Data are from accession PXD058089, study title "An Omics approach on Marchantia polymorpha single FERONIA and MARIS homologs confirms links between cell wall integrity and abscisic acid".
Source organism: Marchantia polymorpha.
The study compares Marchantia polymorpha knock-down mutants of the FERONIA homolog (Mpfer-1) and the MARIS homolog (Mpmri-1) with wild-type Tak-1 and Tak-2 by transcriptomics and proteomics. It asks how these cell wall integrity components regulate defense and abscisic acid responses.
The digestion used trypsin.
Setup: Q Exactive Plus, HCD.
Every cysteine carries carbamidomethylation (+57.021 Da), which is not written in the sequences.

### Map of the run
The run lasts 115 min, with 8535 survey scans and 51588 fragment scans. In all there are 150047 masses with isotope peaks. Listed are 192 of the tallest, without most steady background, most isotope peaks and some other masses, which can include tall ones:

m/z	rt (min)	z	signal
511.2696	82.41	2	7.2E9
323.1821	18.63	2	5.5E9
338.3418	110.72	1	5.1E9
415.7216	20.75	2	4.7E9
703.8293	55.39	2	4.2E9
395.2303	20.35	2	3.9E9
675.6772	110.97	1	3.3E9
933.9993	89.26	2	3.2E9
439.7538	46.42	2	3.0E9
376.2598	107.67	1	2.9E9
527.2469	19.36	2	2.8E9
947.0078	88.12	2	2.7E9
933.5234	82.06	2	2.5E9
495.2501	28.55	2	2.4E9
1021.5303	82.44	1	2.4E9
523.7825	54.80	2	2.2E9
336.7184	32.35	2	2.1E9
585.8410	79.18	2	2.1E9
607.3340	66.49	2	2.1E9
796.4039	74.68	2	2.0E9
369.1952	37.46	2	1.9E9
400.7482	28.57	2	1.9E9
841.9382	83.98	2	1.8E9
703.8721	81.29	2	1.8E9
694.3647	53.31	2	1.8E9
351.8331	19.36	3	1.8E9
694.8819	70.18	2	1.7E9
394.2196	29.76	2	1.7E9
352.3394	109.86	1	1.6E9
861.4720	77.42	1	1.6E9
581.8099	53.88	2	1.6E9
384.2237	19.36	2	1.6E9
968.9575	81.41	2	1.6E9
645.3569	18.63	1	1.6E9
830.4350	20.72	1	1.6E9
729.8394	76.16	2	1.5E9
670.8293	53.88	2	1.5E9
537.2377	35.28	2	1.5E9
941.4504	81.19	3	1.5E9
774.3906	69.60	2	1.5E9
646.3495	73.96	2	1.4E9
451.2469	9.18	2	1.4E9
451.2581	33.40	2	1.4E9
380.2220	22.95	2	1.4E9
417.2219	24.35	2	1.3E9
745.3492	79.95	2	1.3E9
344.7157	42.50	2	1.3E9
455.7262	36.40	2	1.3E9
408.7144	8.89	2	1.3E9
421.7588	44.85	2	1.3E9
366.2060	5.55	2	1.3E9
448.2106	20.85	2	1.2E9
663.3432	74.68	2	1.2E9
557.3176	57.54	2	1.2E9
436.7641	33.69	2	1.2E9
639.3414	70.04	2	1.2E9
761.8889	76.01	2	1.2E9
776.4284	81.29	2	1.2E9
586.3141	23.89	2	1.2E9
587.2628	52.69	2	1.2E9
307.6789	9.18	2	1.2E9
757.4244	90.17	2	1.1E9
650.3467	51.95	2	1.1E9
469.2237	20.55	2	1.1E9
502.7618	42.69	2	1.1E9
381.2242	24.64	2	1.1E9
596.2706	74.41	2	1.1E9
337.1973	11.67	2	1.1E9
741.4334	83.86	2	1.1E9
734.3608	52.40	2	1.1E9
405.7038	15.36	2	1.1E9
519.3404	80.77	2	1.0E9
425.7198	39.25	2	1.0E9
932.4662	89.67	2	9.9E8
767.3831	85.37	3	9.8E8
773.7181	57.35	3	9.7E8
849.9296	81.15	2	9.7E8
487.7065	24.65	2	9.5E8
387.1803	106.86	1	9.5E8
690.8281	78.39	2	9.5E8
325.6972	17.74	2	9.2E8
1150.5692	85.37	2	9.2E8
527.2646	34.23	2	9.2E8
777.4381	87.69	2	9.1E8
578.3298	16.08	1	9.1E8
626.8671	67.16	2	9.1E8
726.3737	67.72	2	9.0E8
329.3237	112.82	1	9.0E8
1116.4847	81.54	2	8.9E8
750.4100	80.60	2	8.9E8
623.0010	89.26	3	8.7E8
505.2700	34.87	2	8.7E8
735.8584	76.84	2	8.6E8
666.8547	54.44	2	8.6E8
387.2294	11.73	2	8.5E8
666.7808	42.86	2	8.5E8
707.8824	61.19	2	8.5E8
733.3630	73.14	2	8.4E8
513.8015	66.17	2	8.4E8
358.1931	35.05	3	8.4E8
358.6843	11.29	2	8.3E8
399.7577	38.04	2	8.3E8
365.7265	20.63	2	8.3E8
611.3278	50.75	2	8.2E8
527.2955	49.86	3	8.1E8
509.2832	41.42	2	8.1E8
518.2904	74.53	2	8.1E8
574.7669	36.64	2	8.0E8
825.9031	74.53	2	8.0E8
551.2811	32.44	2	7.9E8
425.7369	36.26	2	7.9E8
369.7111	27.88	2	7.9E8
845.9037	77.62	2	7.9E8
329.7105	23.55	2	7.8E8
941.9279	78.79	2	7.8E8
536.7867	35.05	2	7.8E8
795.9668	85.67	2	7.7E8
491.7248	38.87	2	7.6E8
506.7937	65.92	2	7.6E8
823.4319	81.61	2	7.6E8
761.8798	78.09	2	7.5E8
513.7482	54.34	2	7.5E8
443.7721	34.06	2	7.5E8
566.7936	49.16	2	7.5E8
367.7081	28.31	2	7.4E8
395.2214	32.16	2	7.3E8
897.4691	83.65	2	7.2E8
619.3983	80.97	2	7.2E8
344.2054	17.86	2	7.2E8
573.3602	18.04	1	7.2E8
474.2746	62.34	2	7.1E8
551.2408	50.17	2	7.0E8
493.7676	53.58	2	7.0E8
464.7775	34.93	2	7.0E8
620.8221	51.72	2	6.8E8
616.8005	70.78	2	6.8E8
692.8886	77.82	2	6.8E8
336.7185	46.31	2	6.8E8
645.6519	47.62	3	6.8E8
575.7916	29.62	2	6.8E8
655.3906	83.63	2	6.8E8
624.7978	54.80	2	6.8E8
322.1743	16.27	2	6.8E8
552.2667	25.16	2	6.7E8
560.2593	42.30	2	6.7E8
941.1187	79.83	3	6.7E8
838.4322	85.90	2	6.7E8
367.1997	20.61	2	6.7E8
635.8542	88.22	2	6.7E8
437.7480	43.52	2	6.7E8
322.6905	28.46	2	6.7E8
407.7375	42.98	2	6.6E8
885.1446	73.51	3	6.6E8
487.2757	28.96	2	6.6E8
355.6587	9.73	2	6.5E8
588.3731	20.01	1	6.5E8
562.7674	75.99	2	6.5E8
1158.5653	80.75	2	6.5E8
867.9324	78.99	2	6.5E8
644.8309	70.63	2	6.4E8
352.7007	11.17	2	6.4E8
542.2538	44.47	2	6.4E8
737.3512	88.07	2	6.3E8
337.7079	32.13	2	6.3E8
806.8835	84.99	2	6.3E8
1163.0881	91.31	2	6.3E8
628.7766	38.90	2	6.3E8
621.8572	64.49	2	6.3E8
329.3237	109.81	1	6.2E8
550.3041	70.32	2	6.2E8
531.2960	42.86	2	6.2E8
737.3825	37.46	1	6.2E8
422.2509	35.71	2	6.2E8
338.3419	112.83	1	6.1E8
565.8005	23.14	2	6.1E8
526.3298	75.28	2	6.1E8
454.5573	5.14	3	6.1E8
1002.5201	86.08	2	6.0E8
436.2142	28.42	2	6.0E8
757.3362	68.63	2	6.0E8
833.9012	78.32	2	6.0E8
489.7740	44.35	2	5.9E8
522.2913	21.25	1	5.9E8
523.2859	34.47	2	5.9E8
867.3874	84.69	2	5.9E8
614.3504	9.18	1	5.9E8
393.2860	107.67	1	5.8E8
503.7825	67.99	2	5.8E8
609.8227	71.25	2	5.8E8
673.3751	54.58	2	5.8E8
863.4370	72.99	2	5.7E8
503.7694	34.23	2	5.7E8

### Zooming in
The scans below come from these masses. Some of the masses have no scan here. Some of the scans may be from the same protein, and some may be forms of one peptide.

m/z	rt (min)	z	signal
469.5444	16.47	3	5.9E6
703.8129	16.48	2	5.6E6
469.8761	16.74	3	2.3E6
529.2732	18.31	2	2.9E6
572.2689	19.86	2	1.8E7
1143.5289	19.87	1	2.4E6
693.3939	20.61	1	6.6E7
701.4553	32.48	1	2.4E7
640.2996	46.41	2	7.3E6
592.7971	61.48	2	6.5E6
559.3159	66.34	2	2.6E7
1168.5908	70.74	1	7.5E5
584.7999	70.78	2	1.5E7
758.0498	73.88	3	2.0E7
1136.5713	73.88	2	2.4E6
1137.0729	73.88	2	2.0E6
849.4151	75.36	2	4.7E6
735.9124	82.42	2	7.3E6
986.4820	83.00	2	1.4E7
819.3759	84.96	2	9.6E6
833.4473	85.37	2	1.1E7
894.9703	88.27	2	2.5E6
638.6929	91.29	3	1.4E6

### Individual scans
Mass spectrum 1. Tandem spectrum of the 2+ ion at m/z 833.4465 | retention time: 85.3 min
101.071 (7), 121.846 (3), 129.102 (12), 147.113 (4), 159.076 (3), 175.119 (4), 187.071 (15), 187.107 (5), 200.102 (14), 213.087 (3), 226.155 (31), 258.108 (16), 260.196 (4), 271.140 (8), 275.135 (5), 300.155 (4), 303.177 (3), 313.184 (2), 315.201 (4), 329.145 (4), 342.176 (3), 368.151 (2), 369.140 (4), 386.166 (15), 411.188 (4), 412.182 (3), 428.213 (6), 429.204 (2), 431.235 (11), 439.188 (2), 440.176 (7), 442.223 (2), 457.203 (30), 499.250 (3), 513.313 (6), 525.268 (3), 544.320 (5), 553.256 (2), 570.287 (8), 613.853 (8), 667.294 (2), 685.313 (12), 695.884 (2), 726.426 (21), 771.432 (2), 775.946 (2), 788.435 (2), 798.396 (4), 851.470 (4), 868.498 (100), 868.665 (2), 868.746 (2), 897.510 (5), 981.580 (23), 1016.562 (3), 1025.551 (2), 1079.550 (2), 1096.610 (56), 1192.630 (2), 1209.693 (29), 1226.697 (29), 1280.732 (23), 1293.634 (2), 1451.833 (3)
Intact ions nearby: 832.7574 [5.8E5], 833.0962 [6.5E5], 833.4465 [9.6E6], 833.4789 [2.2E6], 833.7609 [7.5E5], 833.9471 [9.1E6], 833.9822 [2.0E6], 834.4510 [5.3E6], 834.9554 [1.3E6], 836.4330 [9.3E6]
Leading candidate: DAAQAIDIPNLIQQR (confidence 99%)
Peaks accounted for: 868.498 [y7] | 1096.610 [y9] | 457.203 [b5] | 1209.693 [y10] | 1280.732 [y11] | 981.580 [y8] | 258.108 [b3] | 187.071 [b2] | 386.166 [b4] | 200.102 [internal AQ] | 685.313 [b7] | 431.235 [y3] | 271.140 [internal AAQ] | 570.287 [b6] | 440.176 [b5-NH3] | 101.071 [Imm-Q] | 428.213 [internal QAID] | 544.320 [y4] | 300.155 [internal AID] | 369.140 [b4-NH3] | 175.119 [y1] | 851.470 [y7-NH3] | 798.396 [b8] | 342.176 [internal AAQA] | 159.076 [a2] | 303.177 [y2] | 553.256 [b6-NH3] | 313.184 [internal QAI]

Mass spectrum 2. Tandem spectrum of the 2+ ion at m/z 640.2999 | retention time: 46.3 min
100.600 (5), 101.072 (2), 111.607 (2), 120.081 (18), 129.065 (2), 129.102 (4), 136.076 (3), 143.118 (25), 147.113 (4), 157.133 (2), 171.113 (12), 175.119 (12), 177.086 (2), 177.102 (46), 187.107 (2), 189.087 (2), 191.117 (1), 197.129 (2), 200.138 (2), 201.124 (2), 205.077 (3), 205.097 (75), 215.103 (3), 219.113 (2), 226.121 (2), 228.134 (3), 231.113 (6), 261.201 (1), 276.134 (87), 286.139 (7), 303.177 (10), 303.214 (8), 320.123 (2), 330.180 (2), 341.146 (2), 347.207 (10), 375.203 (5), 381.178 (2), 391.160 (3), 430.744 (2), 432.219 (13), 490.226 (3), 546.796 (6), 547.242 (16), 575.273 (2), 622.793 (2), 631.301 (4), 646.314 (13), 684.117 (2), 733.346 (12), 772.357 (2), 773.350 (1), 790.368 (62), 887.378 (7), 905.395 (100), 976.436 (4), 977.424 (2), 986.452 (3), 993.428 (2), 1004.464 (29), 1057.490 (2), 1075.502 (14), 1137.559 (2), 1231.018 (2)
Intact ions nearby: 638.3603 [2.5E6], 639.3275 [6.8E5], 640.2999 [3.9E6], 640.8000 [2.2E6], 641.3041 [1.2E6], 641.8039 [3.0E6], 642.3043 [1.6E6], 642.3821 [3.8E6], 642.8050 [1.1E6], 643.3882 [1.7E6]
Leading candidate: GFAVDGSVDEQR (confidence 99%)
Peaks accounted for: 905.395 [y8] | 276.134 [b3] | 205.097 [b2] | 790.368 [y7] | 177.102 [a2] | 1004.464 [y9] | 143.118 [internal AV-CO] | 120.081 [Imm-F] | 1075.502 [y10] | 646.314 [y5] | 432.219 [y3] | 733.346 [b8] | 171.113 [internal AV] | 175.119 [y1] | 303.177 [y2] | 347.207 [a4] | 887.378 [y8-H2O] | 286.139 [internal AVD] | 375.203 [b4] | 215.103 [internal VD] | 490.226 [b5] | 986.452 [y9-H2O] | 187.107 [internal SV] | 772.357 [y7-H2O] | 977.424 [b10] | 219.113 [internal FA] | 1057.490 [y10-H2O] | 101.072 [Imm-Q] | 191.117 [internal FA-CO]

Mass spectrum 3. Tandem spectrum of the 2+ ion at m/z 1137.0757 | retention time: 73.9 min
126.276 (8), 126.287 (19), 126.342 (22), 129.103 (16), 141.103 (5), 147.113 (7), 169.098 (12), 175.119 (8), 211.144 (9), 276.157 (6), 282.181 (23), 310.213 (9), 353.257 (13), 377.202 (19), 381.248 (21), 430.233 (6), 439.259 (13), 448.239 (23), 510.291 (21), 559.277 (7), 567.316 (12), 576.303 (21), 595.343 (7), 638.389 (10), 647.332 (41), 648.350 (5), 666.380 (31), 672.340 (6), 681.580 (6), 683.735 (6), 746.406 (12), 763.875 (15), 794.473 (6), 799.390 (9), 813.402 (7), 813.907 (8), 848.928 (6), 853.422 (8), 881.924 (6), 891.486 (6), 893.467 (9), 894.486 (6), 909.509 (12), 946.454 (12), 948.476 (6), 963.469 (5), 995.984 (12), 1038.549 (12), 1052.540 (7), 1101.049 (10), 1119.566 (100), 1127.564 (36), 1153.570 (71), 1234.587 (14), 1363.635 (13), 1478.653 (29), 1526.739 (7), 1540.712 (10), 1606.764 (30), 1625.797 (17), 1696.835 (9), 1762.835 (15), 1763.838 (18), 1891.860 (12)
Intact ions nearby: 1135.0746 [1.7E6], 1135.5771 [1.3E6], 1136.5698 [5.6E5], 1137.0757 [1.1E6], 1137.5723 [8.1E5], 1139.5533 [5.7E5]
Leading candidate: APLVEGVKDEDPEFVAQATEK at M+1 (confidence 99%)
Peaks accounted for: 1119.566 [y10] | 1153.570 [b11] | 647.332 [y6] | 1127.564 [precursor-H2O++] | 666.380 [b7] | 1606.764 [y14] | 1478.653 [y13] | 282.181 [b3] | 448.239 [y4] | 510.291 [b5] | 381.248 [b4] | 576.303 [y5] | 377.202 [y3] | 1763.838 [y16 isotope] | 1625.797 [b15] | 129.103 [y1-H2O] | 1762.835 [y16] | 763.875 [b14++] | 1234.587 [y11] | 353.257 [a4] | 1363.635 [y12] | 1891.860 [y17] | 995.984 [y18++] | 909.509 [b9] | 1038.549 [b10] | 169.098 [b2] | 746.406 [y7] | 567.316 [b6] | 946.454 [y17++] | 638.389 [a7] | 1101.049 [y20++] | 1696.835 [b16] | 211.144 [internal PL] | 310.213 [internal PLV] | 893.467 [y8] | 813.907 [b15++ isotope] | 853.422 [y15++] | 813.402 [b15++] | 559.277 [y5-NH3] | 595.343 [internal PLVEGV] | 1052.540 [y19++] | 147.113 [y1] | 1526.739 [b14] | 891.486 [b9-H2O] | 848.928 [b16++] | 948.476 [b18++] | 881.924 [y16++] | 276.157 [y2] | 794.473 [b8] | 430.233 [y4-H2O] | 141.103 [a2]

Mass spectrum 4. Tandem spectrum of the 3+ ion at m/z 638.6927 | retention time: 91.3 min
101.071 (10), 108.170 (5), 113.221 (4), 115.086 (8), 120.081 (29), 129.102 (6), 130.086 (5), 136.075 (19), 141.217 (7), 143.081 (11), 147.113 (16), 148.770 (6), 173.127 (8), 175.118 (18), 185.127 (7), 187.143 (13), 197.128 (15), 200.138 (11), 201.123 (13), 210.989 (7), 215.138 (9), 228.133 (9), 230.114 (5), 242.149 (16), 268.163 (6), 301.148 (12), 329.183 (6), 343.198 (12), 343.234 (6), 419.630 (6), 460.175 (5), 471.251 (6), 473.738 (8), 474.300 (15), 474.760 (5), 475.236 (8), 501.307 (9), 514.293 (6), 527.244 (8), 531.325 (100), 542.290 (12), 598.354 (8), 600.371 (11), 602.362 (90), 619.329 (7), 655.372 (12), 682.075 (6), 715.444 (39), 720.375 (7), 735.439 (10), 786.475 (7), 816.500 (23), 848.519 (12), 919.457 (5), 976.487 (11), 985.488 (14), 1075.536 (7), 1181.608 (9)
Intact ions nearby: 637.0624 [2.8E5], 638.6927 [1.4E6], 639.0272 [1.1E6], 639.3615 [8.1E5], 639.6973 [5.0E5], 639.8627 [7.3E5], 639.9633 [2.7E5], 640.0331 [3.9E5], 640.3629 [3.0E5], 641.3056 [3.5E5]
Leading candidate: AAVTQALNTDLTLAGSLVR (confidence 99%)
Peaks accounted for: 531.325 [y5] | 602.362 [y6] | 715.444 [y7] | 816.500 [y8] | 175.118 [y1] | 242.149 [b3] | 474.300 [y4] | 197.128 [internal LT-H2O] | 985.488 [b10] | 201.123 [internal VT] | 187.143 [internal LT-CO] | 655.372 [b7] | 542.290 [b6] | 343.198 [b4] | 301.148 [internal TQA] | 143.081 [b2] | 200.138 [internal LN-CO] | 101.071 [Imm-Q] | 228.133 [internal LN] | 215.138 [internal LT] | 1181.608 [b12-H2O] | 115.086 [a2] | 173.127 [internal VT-CO] | 185.127 [internal AL] | 514.293 [y5-NH3] | 329.183 [internal VTQ] | 471.251 [b5] | 230.114 [internal TQ]

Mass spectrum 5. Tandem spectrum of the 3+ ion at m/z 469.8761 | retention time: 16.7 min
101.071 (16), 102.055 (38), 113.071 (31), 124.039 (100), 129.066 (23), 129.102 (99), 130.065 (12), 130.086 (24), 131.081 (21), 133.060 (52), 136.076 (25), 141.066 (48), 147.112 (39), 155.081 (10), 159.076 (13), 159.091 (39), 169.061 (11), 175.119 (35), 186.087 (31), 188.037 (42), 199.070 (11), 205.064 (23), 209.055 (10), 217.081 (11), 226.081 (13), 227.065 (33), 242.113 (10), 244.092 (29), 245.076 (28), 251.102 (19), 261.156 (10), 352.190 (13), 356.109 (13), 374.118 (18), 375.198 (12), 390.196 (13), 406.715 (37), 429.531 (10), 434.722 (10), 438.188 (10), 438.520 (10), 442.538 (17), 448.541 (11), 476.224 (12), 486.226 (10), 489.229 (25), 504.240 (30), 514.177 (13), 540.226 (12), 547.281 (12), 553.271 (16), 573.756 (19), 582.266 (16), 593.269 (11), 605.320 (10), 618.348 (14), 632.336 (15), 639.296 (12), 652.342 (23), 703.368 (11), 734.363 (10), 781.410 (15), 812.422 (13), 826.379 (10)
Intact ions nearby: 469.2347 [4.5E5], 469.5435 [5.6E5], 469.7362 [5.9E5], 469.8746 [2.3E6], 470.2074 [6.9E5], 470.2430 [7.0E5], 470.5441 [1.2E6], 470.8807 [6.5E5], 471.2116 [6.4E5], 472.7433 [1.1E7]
Leading candidate: DQWNEESKNEK at M+1 (confidence 90%)
Peaks accounted for: 129.102 [y1-H2O] | 159.091 [Imm-W] | 147.112 [y1] | 102.055 [Imm-E] | 227.065 [b2-NH3] | 244.092 [b2] | 489.229 [y8++] | 130.086 [y1-NH3] | 573.756 [y9-NH3++] | 101.071 [Imm-Q] | 582.266 [y9++] | 390.196 [y3] | 226.081 [b2-H2O] | 130.065 [y2-NH3++] | 605.320 [y5] | 734.363 [y6]

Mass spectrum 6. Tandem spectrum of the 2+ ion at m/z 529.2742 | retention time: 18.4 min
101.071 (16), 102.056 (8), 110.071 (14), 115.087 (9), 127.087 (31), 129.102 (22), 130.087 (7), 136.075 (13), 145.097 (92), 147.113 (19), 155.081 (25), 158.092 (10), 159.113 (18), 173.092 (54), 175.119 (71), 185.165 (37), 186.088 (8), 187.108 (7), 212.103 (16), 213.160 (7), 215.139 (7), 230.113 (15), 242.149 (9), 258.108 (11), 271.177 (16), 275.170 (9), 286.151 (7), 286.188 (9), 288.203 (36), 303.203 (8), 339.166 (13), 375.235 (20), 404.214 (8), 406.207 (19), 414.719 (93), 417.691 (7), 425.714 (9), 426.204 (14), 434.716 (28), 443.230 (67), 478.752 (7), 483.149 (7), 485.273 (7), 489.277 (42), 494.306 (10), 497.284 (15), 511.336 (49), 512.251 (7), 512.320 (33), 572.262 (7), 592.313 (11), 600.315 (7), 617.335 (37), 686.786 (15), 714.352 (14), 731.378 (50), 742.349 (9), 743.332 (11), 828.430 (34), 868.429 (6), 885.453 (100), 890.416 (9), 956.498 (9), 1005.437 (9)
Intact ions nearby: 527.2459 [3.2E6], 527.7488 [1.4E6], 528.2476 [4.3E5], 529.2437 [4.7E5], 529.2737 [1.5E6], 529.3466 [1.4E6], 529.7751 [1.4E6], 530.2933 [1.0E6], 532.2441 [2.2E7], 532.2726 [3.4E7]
Leading candidate: TAGPNQNSLR (confidence 99%)
Peaks accounted for: 885.453 [y8] | 414.719 [y7++] | 145.097 [a2] | 175.119 [y1] | 443.230 [y8++] | 173.092 [b2] | 731.378 [y6] | 489.277 [y4] | 617.335 [y5] | 288.203 [y2] | 828.430 [y7] | 434.716 [y8-NH3++] | 155.081 [b2-H2O] | 375.235 [y3] | 406.207 [y7-NH3++] | 271.177 [y2-NH3] | 101.071 [Imm-Q] | 212.103 [b3-H2O] | 230.113 [b3] | 714.352 [y6-NH3] | 158.092 [y1-NH3] | 956.498 [y9] | 478.752 [y9++] | 600.315 [y5-NH3] | 868.429 [y8-NH3]

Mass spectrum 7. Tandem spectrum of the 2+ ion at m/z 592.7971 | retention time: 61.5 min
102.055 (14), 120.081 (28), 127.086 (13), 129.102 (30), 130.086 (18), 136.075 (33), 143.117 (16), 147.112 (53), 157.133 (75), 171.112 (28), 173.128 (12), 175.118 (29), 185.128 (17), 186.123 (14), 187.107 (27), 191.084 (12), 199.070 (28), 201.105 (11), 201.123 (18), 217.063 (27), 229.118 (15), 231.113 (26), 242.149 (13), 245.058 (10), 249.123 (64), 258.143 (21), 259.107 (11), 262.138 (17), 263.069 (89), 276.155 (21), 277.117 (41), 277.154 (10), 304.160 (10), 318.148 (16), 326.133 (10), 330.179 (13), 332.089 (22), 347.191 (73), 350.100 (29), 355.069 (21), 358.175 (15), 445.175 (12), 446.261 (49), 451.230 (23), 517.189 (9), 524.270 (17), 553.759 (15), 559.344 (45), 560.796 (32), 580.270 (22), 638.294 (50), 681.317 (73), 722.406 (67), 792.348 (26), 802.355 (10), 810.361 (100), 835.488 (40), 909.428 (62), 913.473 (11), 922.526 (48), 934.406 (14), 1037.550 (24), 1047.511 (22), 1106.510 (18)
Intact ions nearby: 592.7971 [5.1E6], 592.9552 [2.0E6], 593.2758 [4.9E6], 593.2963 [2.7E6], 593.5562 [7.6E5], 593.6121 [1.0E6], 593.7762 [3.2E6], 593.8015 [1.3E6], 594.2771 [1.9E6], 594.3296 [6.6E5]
Leading candidate: M(ox)DSLYLVAEK (confidence 99%)
Peaks accounted for: 263.069 [b2] | 347.191 [y3] | 722.406 [y6] | 909.428 [b8] | 147.112 [y1] | 446.261 [y4] | 922.526 [y8] | 559.344 [y5] | 835.488 [y7] | 136.075 [Imm-Y] | 560.796 [precursor-CH4SO++] | 129.102 [y1-H2O] | 350.100 [b3] | 199.070 [b2-CH4SO] | 1037.550 [y9] | 332.089 [b3-H2O] | 258.143 [y2-H2O] | 276.155 [y2] | 130.086 [y1-NH3] | 102.055 [Imm-E] | 445.175 [b4-H2O] | 245.058 [b2-H2O]

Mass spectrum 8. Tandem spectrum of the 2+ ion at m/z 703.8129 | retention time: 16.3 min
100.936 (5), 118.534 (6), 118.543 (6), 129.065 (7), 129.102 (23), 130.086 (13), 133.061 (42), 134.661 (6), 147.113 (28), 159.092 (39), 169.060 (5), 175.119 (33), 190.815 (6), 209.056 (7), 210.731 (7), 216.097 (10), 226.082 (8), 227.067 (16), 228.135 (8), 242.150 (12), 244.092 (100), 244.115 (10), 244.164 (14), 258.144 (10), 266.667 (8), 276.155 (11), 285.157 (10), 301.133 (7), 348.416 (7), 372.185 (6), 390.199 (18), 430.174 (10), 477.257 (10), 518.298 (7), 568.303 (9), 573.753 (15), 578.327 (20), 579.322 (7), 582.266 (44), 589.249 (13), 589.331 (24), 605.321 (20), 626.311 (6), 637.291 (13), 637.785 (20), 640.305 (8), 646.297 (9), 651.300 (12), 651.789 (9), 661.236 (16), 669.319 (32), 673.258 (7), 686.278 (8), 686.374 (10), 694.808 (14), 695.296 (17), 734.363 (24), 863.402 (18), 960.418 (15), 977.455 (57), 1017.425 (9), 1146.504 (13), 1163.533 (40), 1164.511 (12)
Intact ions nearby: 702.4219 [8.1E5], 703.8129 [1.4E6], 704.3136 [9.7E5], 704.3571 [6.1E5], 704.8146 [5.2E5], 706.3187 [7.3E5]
Leading candidate: DQWNEESKNEK (confidence 99%)
Peaks accounted for: 244.092 [b2] | 977.455 [y8] | 582.266 [y9++] | 1163.533 [y9] | 159.092 [Imm-W] | 147.113 [y1] | 734.363 [y6] | 129.102 [y1-H2O] | 637.785 [y10-NH3++] | 605.321 [y5] | 390.199 [y3] | 863.402 [y7] | 695.296 [precursor-NH3++] | 227.067 [b2-NH3] | 573.753 [y9-NH3++] | 960.418 [y8-NH3] | 694.808 [precursor-H2O++] | 130.086 [y1-NH3] | 1146.504 [y9-NH3] | 637.291 [y10-H2O++] | 276.155 [y2] | 216.097 [a2] | 430.174 [b3] | 258.144 [y2-H2O] | 646.297 [y10++] | 1017.425 [b8] | 226.082 [b2-H2O] | 518.298 [y4] | 673.258 [b5] | 372.185 [y3-H2O]

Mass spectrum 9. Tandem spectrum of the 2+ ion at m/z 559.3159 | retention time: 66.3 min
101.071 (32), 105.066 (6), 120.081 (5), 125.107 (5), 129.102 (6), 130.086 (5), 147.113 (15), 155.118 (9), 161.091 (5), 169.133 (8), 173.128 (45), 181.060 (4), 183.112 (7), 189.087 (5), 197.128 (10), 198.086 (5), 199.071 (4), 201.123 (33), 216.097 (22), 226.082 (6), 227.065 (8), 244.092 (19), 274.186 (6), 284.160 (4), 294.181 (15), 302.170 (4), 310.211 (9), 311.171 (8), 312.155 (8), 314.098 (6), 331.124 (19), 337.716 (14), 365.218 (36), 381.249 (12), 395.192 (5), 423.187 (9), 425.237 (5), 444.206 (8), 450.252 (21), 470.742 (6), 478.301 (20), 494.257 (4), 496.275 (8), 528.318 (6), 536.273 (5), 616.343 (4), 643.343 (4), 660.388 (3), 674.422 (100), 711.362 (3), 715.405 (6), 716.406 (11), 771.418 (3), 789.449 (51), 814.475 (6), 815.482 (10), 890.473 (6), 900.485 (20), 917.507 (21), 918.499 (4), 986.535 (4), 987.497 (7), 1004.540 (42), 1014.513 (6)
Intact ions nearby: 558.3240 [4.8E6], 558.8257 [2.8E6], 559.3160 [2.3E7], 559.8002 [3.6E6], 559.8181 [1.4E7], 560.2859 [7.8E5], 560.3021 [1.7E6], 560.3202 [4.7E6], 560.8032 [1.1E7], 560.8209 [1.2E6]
Leading candidate: LSQDPVIAFK (confidence 95%)
Peaks accounted for: 674.422 [y6] | 789.449 [y7] | 173.128 [a2] | 1004.540 [y9] | 365.218 [y3] | 201.123 [b2] | 101.071 [Imm-Q] | 216.097 [internal SQ] | 450.252 [y8-H2O++] | 917.507 [y8] | 900.485 [y8-NH3] | 478.301 [y4] | 244.092 [internal QD] | 331.124 [internal SQD] | 147.113 [y1] | 294.181 [y2] | 337.716 [y6++] | 381.249 [internal PVIA] | 197.128 [internal PV] | 310.211 [internal PVI] | 311.171 [b3-H2O] | 169.133 [internal PV-CO] | 444.206 [b4] | 312.155 [b3-NH3] | 183.112 [b2-H2O] | 129.102 [y1-H2O] | 528.318 [internal PVIAF] | 198.086 [internal SQ-H2O] | 425.237 [internal DPVI] | 120.081 [Imm-F] | 130.086 [y1-NH3] | 494.257 [y9-NH3++] | 986.535 [y9-H2O]
Apparently also in the isolation window: TSIVVLNDVR (2+, m/z 558.32): 189.087 [b2] | 274.186 [y2] | 302.170 [b3] | 616.343 [y5] | 715.405 [y6] | 814.475 [y7]

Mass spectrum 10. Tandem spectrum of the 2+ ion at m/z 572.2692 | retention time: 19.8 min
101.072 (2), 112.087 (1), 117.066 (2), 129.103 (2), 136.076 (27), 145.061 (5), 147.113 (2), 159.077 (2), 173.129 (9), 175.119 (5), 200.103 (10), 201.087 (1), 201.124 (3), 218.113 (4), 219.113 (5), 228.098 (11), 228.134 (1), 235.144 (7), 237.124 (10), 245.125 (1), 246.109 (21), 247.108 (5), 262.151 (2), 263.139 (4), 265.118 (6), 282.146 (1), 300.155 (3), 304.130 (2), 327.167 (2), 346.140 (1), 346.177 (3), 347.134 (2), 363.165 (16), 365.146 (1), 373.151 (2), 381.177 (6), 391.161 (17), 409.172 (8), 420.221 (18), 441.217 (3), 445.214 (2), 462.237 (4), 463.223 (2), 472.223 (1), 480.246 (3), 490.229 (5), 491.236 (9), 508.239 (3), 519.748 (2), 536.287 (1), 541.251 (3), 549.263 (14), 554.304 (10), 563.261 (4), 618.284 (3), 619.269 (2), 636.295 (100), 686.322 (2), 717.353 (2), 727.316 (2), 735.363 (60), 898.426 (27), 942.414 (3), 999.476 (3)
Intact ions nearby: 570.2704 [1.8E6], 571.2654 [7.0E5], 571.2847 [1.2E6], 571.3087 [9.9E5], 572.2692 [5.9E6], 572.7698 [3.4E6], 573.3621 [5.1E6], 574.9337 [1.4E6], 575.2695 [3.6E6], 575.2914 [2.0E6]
Leading candidate: SGTYVSEGTSR (confidence 99%)
Peaks accounted for: 636.295 [y6] | 735.363 [y7] | 898.426 [y8] | 136.076 [Imm-Y] | 246.109 [b3] | 420.221 [y4] | 391.161 [b4-H2O] | 549.263 [y5] | 228.098 [b3-H2O] | 237.124 [internal TY-CO] | 491.236 [y9-H2O++] | 409.172 [b4] | 235.144 [internal YV-CO] | 265.118 [internal TY] | 381.177 [a4] | 247.108 [internal TY-H2O] | 175.119 [y1] | 490.229 [b5-H2O] | 145.061 [b2] | 263.139 [internal YV] | 563.261 [precursor-H2O++] | 218.113 [a3] | 480.246 [a5] | 618.284 [y6-H2O] | 508.239 [b5] | 999.476 [y9] | 717.353 [y7-H2O] | 159.077 [internal GT] | 519.748 [y10-H2O++] | 117.066 [a2] | 619.269 [y6-NH3] | 262.151 [y2] | 245.125 [y2-NH3] | 112.087 [Imm-R-NH3]

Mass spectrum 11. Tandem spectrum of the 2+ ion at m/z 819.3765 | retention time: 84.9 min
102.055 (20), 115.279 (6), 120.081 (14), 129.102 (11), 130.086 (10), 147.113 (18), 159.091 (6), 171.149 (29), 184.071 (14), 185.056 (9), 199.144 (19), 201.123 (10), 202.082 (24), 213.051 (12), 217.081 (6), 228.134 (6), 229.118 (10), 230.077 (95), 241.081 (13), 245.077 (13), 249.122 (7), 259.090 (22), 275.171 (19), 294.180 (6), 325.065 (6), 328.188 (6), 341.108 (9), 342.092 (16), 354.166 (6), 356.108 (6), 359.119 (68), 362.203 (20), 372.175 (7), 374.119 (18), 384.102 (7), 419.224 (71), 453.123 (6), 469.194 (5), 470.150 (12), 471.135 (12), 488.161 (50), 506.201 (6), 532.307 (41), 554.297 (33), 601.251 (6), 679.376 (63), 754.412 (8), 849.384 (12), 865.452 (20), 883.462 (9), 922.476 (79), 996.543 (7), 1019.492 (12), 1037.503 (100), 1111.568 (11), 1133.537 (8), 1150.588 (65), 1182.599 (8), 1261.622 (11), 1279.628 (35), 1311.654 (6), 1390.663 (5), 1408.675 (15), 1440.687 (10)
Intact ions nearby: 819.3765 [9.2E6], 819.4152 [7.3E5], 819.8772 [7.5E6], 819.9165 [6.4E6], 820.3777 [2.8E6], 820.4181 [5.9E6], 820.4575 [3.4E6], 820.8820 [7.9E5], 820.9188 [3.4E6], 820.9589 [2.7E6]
Leading candidate: NDEELDGWFLGSGAK (confidence 99%)
Peaks accounted for: 1037.503 [y10] | 230.077 [b2] | 922.476 [y9] | 419.224 [y5] | 359.119 [b3] | 1150.588 [y11] | 679.376 [y7] | 488.161 [b4] | 532.307 [y6] | 1279.628 [y12] | 202.082 [a2] | 259.090 [internal EE] | 102.055 [Imm-E] | 362.203 [y4] | 865.452 [y8] | 275.171 [y3] | 374.119 [internal DEE] | 147.113 [y1] | 342.092 [b3-NH3] | 1408.675 [y13] | 120.081 [Imm-F] | 241.081 [internal EE-H2O] | 245.077 [internal DE] | 471.135 [b4-NH3] | 1019.492 [y10-H2O] | 213.051 [b2-NH3] | 470.150 [b4-H2O] | 129.102 [y1-H2O] | 1261.622 [y12-H2O] | 229.118 [internal LD] | 201.123 [y2-NH3] | 130.086 [y1-NH3] | 341.108 [b3-H2O] | 372.175 [internal EEL] | 159.091 [Imm-W] | 354.166 [internal EEL-H2O] | 217.081 [internal DE-CO] | 356.108 [internal DEE-H2O] | 506.201 [internal DGWF] | 601.251 [b5] | 1390.663 [y13-H2O]
Apparently also in the isolation window: VVEEADLESLPYFK (2+, m/z 819.92): 199.144 [b2] | 294.180 [y2] | 328.188 [b3] | 554.297 [y4] | 754.412 [y6] | 996.543 [y8] | 1111.568 [y9] | 1182.599 [y10] | 1440.687 [y12]

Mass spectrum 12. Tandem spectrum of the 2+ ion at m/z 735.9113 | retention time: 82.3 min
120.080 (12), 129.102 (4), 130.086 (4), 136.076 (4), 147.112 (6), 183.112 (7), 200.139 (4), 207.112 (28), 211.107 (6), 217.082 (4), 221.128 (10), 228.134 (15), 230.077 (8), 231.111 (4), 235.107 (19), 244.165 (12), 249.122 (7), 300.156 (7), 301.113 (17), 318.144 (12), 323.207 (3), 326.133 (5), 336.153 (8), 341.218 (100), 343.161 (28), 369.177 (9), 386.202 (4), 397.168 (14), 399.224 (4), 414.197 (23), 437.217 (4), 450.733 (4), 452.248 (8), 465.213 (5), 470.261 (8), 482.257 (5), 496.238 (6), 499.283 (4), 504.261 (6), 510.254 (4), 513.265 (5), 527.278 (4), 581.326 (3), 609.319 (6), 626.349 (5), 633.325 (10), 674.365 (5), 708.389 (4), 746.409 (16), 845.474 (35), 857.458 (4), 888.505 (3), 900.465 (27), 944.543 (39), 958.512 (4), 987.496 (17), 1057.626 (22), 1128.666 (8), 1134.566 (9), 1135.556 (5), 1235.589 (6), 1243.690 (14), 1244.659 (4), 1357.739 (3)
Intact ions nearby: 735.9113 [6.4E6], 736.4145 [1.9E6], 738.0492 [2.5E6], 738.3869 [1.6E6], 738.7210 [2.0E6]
Leading candidate: LNDALVVLYEPPK (confidence 99%)
Peaks accounted for: 341.218 [y3] | 944.543 [y8] | 845.474 [y7] | 343.161 [b3] | 414.197 [b4] | 1057.626 [y9] | 301.113 [internal NDA] | 746.409 [y6] | 228.134 [b2] | 397.168 [b4-NH3] | 1243.690 [y11] | 244.165 [y2] | 633.325 [y5] | 470.261 [y4] | 452.248 [y4-H2O] | 230.077 [internal ND] | 1128.666 [y10] | 300.156 [internal DAL] | 147.112 [y1] | 609.319 [b6-NH3] | 211.107 [b2-NH3] | 626.349 [b6] | 326.133 [b3-NH3] | 510.254 [b5-NH3] | 386.202 [a4] | 499.283 [a5] | 399.224 [internal DALV] | 527.278 [b5] | 130.086 [y1-NH3] | 708.389 [b7-NH3] | 200.139 [a2] | 136.076 [Imm-Y] | 129.102 [y1-H2O] | 1357.739 [y12] | 323.207 [y3-H2O]

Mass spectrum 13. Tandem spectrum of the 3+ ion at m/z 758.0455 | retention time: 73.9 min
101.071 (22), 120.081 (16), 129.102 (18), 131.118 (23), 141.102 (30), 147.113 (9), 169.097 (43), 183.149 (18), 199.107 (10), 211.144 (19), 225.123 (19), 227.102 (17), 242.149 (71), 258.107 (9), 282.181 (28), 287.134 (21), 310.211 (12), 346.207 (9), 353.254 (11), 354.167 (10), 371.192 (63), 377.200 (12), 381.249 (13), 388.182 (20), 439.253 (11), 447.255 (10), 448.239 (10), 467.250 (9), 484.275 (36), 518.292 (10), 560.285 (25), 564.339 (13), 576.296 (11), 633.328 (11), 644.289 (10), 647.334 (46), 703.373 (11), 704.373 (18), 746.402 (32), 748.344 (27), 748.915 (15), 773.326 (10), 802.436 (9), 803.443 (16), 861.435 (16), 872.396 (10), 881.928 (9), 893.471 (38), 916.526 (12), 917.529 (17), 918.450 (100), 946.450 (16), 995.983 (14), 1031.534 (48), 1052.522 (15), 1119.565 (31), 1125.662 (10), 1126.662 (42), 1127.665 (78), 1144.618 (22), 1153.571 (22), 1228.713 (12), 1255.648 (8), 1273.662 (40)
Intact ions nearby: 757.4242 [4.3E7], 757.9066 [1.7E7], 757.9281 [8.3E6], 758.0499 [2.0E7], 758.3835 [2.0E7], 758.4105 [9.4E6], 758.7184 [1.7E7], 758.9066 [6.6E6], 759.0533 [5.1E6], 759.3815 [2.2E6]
Leading candidate: APLVEGVKDEDPEFVAQATEK (confidence 90%)
Peaks accounted for: 647.334 [y6] | 169.097 [b2] | 893.471 [y8] | 746.402 [y7] | 1119.565 [y10] | 141.102 [a2] | 282.181 [b3] | 560.285 [y10++] | 1153.571 [b11] | 101.071 [Imm-Q] | 129.102 [y1-H2O] | 946.450 [y17++] | 120.081 [Imm-F] | 1052.522 [y19++] | 995.983 [y18++] | 381.249 [b4] | 310.211 [internal PLV] | 377.200 [y3] | 439.253 [internal PLVE] | 576.296 [y5] | 353.254 [a4] | 448.239 [y4] | 147.113 [y1] | 881.928 [y16++]
Apparently also in the isolation window: TGQTPILVATDVAAR (2+, m/z 756.92): 287.134 [b3] | 388.182 [b4] | 703.373 [y7] | 802.436 [y8] | 1125.662 [y11]

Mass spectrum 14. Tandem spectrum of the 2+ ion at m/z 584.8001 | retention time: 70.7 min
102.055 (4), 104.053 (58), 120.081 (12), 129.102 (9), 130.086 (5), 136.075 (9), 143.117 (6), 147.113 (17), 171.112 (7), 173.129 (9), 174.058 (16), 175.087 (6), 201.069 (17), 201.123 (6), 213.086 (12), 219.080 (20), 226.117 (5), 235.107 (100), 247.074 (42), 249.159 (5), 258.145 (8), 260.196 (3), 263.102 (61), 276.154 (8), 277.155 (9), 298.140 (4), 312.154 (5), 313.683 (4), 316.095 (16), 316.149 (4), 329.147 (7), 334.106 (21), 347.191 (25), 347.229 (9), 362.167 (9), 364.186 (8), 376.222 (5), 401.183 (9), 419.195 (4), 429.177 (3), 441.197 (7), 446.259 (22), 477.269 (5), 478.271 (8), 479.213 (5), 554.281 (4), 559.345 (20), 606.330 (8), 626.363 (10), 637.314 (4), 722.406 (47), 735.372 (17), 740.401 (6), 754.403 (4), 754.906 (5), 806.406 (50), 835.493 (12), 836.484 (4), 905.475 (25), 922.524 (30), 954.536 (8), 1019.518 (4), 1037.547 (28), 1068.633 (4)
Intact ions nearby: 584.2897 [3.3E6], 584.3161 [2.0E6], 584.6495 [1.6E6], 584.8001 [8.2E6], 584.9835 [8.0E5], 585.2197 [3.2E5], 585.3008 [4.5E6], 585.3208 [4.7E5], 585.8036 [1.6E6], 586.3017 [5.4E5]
Against scan 7, the neutral mass is about 15.99 Da lighter. The peaks in common include that scan's y2, y3, y4, y5, y6, y7, y8 and y9. Moved by the same mass: that scan's b2 to 247.074, b3 to 334.106.
Leading candidate: MDSLYLVAEK (confidence 99%)
Peaks accounted for: 104.053 [Imm-M] | 722.406 [y6] | 247.074 [b2] | 922.524 [y8] | 1037.547 [y9] | 347.191 [y3] | 446.259 [y4] | 334.106 [b3] | 559.345 [y5] | 219.080 [a2] | 147.113 [y1] | 316.095 [b3-H2O] | 835.493 [y7] | 129.102 [y1-H2O] | 173.129 [internal SL-CO] | 277.155 [internal LY] | 136.075 [Imm-Y] | 276.154 [y2] | 364.186 [internal SLY] | 258.145 [y2-H2O] | 171.112 [internal VA] | 143.117 [internal VA-CO] | 201.123 [internal SL] | 130.086 [y1-NH3] | 477.269 [internal SLYL] | 249.159 [internal LY-CO] | 376.222 [internal YLV] | 479.213 [internal DSLY] | 102.055 [Imm-E] | 298.140 [internal DSL-H2O] | 316.149 [internal DSL] | 429.177 [b4-H2O]

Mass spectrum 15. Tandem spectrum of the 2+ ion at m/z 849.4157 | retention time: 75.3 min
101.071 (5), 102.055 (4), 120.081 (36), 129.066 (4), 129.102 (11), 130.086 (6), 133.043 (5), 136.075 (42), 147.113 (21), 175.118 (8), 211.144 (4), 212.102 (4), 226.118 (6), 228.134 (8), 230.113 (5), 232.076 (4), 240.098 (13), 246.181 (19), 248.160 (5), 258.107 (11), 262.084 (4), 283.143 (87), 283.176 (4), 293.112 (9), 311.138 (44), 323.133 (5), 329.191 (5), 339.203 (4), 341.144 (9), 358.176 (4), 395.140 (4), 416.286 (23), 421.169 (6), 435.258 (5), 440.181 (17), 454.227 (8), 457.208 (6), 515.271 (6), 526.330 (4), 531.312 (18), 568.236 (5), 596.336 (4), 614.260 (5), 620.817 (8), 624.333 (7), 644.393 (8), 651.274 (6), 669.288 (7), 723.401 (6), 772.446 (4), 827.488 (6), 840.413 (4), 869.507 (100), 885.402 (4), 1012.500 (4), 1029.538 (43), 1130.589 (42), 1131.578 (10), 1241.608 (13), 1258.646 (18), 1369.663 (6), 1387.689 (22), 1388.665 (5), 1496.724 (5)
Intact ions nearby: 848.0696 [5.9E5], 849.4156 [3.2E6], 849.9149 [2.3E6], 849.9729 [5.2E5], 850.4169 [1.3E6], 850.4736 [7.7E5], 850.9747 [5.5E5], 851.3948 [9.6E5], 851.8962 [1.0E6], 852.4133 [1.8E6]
Leading candidate: FYEQTCPQLDGIVK (confidence 99%)
Peaks accounted for: 869.507 [y8] | 283.143 [a2] | 311.138 [b2] | 1029.538 [y9] | 136.075 [Imm-Y] | 1130.589 [y10] | 120.081 [Imm-F] | 416.286 [y4] | 1387.689 [y12] | 147.113 [y1] | 246.181 [y2] | 1258.646 [y11] | 531.312 [y5] | 440.181 [b3] | 240.098 [internal EQ-H2O] | 1241.608 [y11-NH3] | 129.102 [y1-H2O] | 258.107 [internal EQ] | 293.112 [internal YE] | 644.393 [y6] | 454.227 [internal PQLD] | 620.817 [y11-H2O++] | 624.333 [internal PQLDGI] | 669.288 [b5] | 515.271 [y9++] | 1369.663 [y12-H2O] | 226.118 [internal PQ] | 130.086 [y1-NH3] | 651.274 [b5-H2O] | 421.169 [internal YEQ] | 101.071 [Imm-Q] | 435.258 [y8++] | 568.236 [b4] | 230.113 [internal QT] | 133.043 [Imm-C(cam)] | 212.102 [internal QT-H2O] | 262.084 [internal TC] | 840.413 [precursor-H2O++] | 102.055 [Imm-E] | 339.203 [internal PQL]

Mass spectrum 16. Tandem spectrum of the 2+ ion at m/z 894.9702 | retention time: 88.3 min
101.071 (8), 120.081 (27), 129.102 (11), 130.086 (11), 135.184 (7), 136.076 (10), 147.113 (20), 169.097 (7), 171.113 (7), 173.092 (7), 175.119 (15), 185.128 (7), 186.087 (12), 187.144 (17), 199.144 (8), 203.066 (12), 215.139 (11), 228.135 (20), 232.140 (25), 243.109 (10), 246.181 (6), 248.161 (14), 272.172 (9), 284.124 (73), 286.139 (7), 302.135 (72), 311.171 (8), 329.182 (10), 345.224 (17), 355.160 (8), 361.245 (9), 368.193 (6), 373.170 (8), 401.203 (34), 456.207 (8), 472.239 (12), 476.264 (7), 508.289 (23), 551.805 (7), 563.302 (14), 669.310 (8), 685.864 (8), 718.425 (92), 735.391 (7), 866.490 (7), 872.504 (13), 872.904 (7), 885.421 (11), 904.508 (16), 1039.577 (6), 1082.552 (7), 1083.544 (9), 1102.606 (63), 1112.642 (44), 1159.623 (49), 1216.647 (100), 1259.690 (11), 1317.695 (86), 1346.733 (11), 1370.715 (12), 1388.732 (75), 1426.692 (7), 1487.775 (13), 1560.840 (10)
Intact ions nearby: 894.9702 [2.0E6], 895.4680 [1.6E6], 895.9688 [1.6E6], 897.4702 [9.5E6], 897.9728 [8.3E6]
Leading candidate: DSVVATGGPTWPIYLGR (confidence 99%)
Peaks accounted for: 1216.647 [y11] | 718.425 [y6] | 1317.695 [y12] | 1388.732 [y13] | 284.124 [b3-H2O] | 302.135 [b3] | 1102.606 [y9] | 1159.623 [y10] | 401.203 [b4] | 232.140 [y2] | 508.289 [y4] | 345.224 [y3] | 904.508 [y7] | 175.119 [y1] | 1370.715 [y13-H2O] | 472.239 [b5] | 203.066 [b2] | 329.182 [internal VATG] | 136.076 [Imm-Y] | 685.864 [y13-H2O++] | 199.144 [internal VV] | 171.113 [internal VA] | 173.092 [internal AT] | 551.805 [y9++] | 735.391 [y14-H2O++] | 1426.692 [b14-H2O]

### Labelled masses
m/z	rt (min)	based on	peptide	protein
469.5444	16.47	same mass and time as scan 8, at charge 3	DQWNEESKNEK	Glycoside hydrolase family 19 catalytic domain-containing protein (A0AAF6BE78)
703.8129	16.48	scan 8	DQWNEESKNEK	Glycoside hydrolase family 19 catalytic domain-containing protein (A0AAF6BE78)
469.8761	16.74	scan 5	DQWNEESKNEK at M+1	Glycoside hydrolase family 19 catalytic domain-containing protein (A0AAF6BE78)
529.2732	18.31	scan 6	TAGPNQNSLR	Peroxidase (A0A176VXC1)
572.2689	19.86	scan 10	SGTYVSEGTSR	Glycoside hydrolase family 19 catalytic domain-containing protein (A0AAF6BE78)
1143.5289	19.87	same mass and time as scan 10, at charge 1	SGTYVSEGTSR	Glycoside hydrolase family 19 catalytic domain-containing protein (A0AAF6BE78)
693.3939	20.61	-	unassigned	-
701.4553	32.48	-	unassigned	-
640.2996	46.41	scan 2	GFAVDGSVDEQR	Glycoside hydrolase family 19 catalytic domain-containing protein (A0AAF6BE78)
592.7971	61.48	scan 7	M(ox)DSLYLVAEK	Glycoside hydrolase family 19 catalytic domain-containing protein (A0AAF6BE78)
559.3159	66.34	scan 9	LSQDPVIAFK	Glycoside hydrolase family 19 catalytic domain-containing protein (A0AAF6BE78)
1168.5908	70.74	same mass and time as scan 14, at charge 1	MDSLYLVAEK	Glycoside hydrolase family 19 catalytic domain-containing protein (A0AAF6BE78)
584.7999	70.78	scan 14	MDSLYLVAEK	Glycoside hydrolase family 19 catalytic domain-containing protein (A0AAF6BE78)
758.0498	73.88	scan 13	APLVEGVKDEDPEFVAQATEK	Uncharacterized protein (A0A176W2V6)
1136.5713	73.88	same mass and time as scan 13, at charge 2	APLVEGVKDEDPEFVAQATEK	Uncharacterized protein (A0A176W2V6)
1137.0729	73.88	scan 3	APLVEGVKDEDPEFVAQATEK at M+1	Uncharacterized protein (A0A176W2V6)
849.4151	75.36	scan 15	FYEQTCPQLDGIVK	Peroxidase (A0A176VXC1)
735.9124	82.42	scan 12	LNDALVVLYEPPK	Glycoside hydrolase family 19 catalytic domain-containing protein (A0AAF6BE78)
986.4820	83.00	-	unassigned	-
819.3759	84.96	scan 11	NDEELDGWFLGSGAK	Uncharacterized protein (A0A176W2V6)
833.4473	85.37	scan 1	DAAQAIDIPNLIQQR	Uncharacterized protein (A0A176W2V6)
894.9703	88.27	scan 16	DSVVATGGPTWPIYLGR	Peroxidase (A0A176VXC1)
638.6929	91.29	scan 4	AAVTQALNTDLTLAGSLVR	Peroxidase (A0A176VXC1)

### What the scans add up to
- Scans 1, 3, 11 and 13: 3 peptides of Uncharacterized protein (AXG93_2015s1250, A0A176W2V6). These scans cover residues 230-244, 368-382 and 469-489 of its 545 residues.
- Scans 2, 5, 7, 8, 9, 10, 12 and 14: 6 peptides of Glycoside hydrolase family 19 catalytic domain-containing protein (Mp_5g02510, A0AAF6BE78). These scans cover residues 52-64, 131-140, 181-191, 284-294, 391-402 and 479-488 of its 579 residues.
- Scans 4, 6, 15 and 16: 4 peptides of Peroxidase (AXG93_3698s1040, A0A176VXC1). These scans cover residues 44-76, 104-113 and 145-161 of its 339 residues.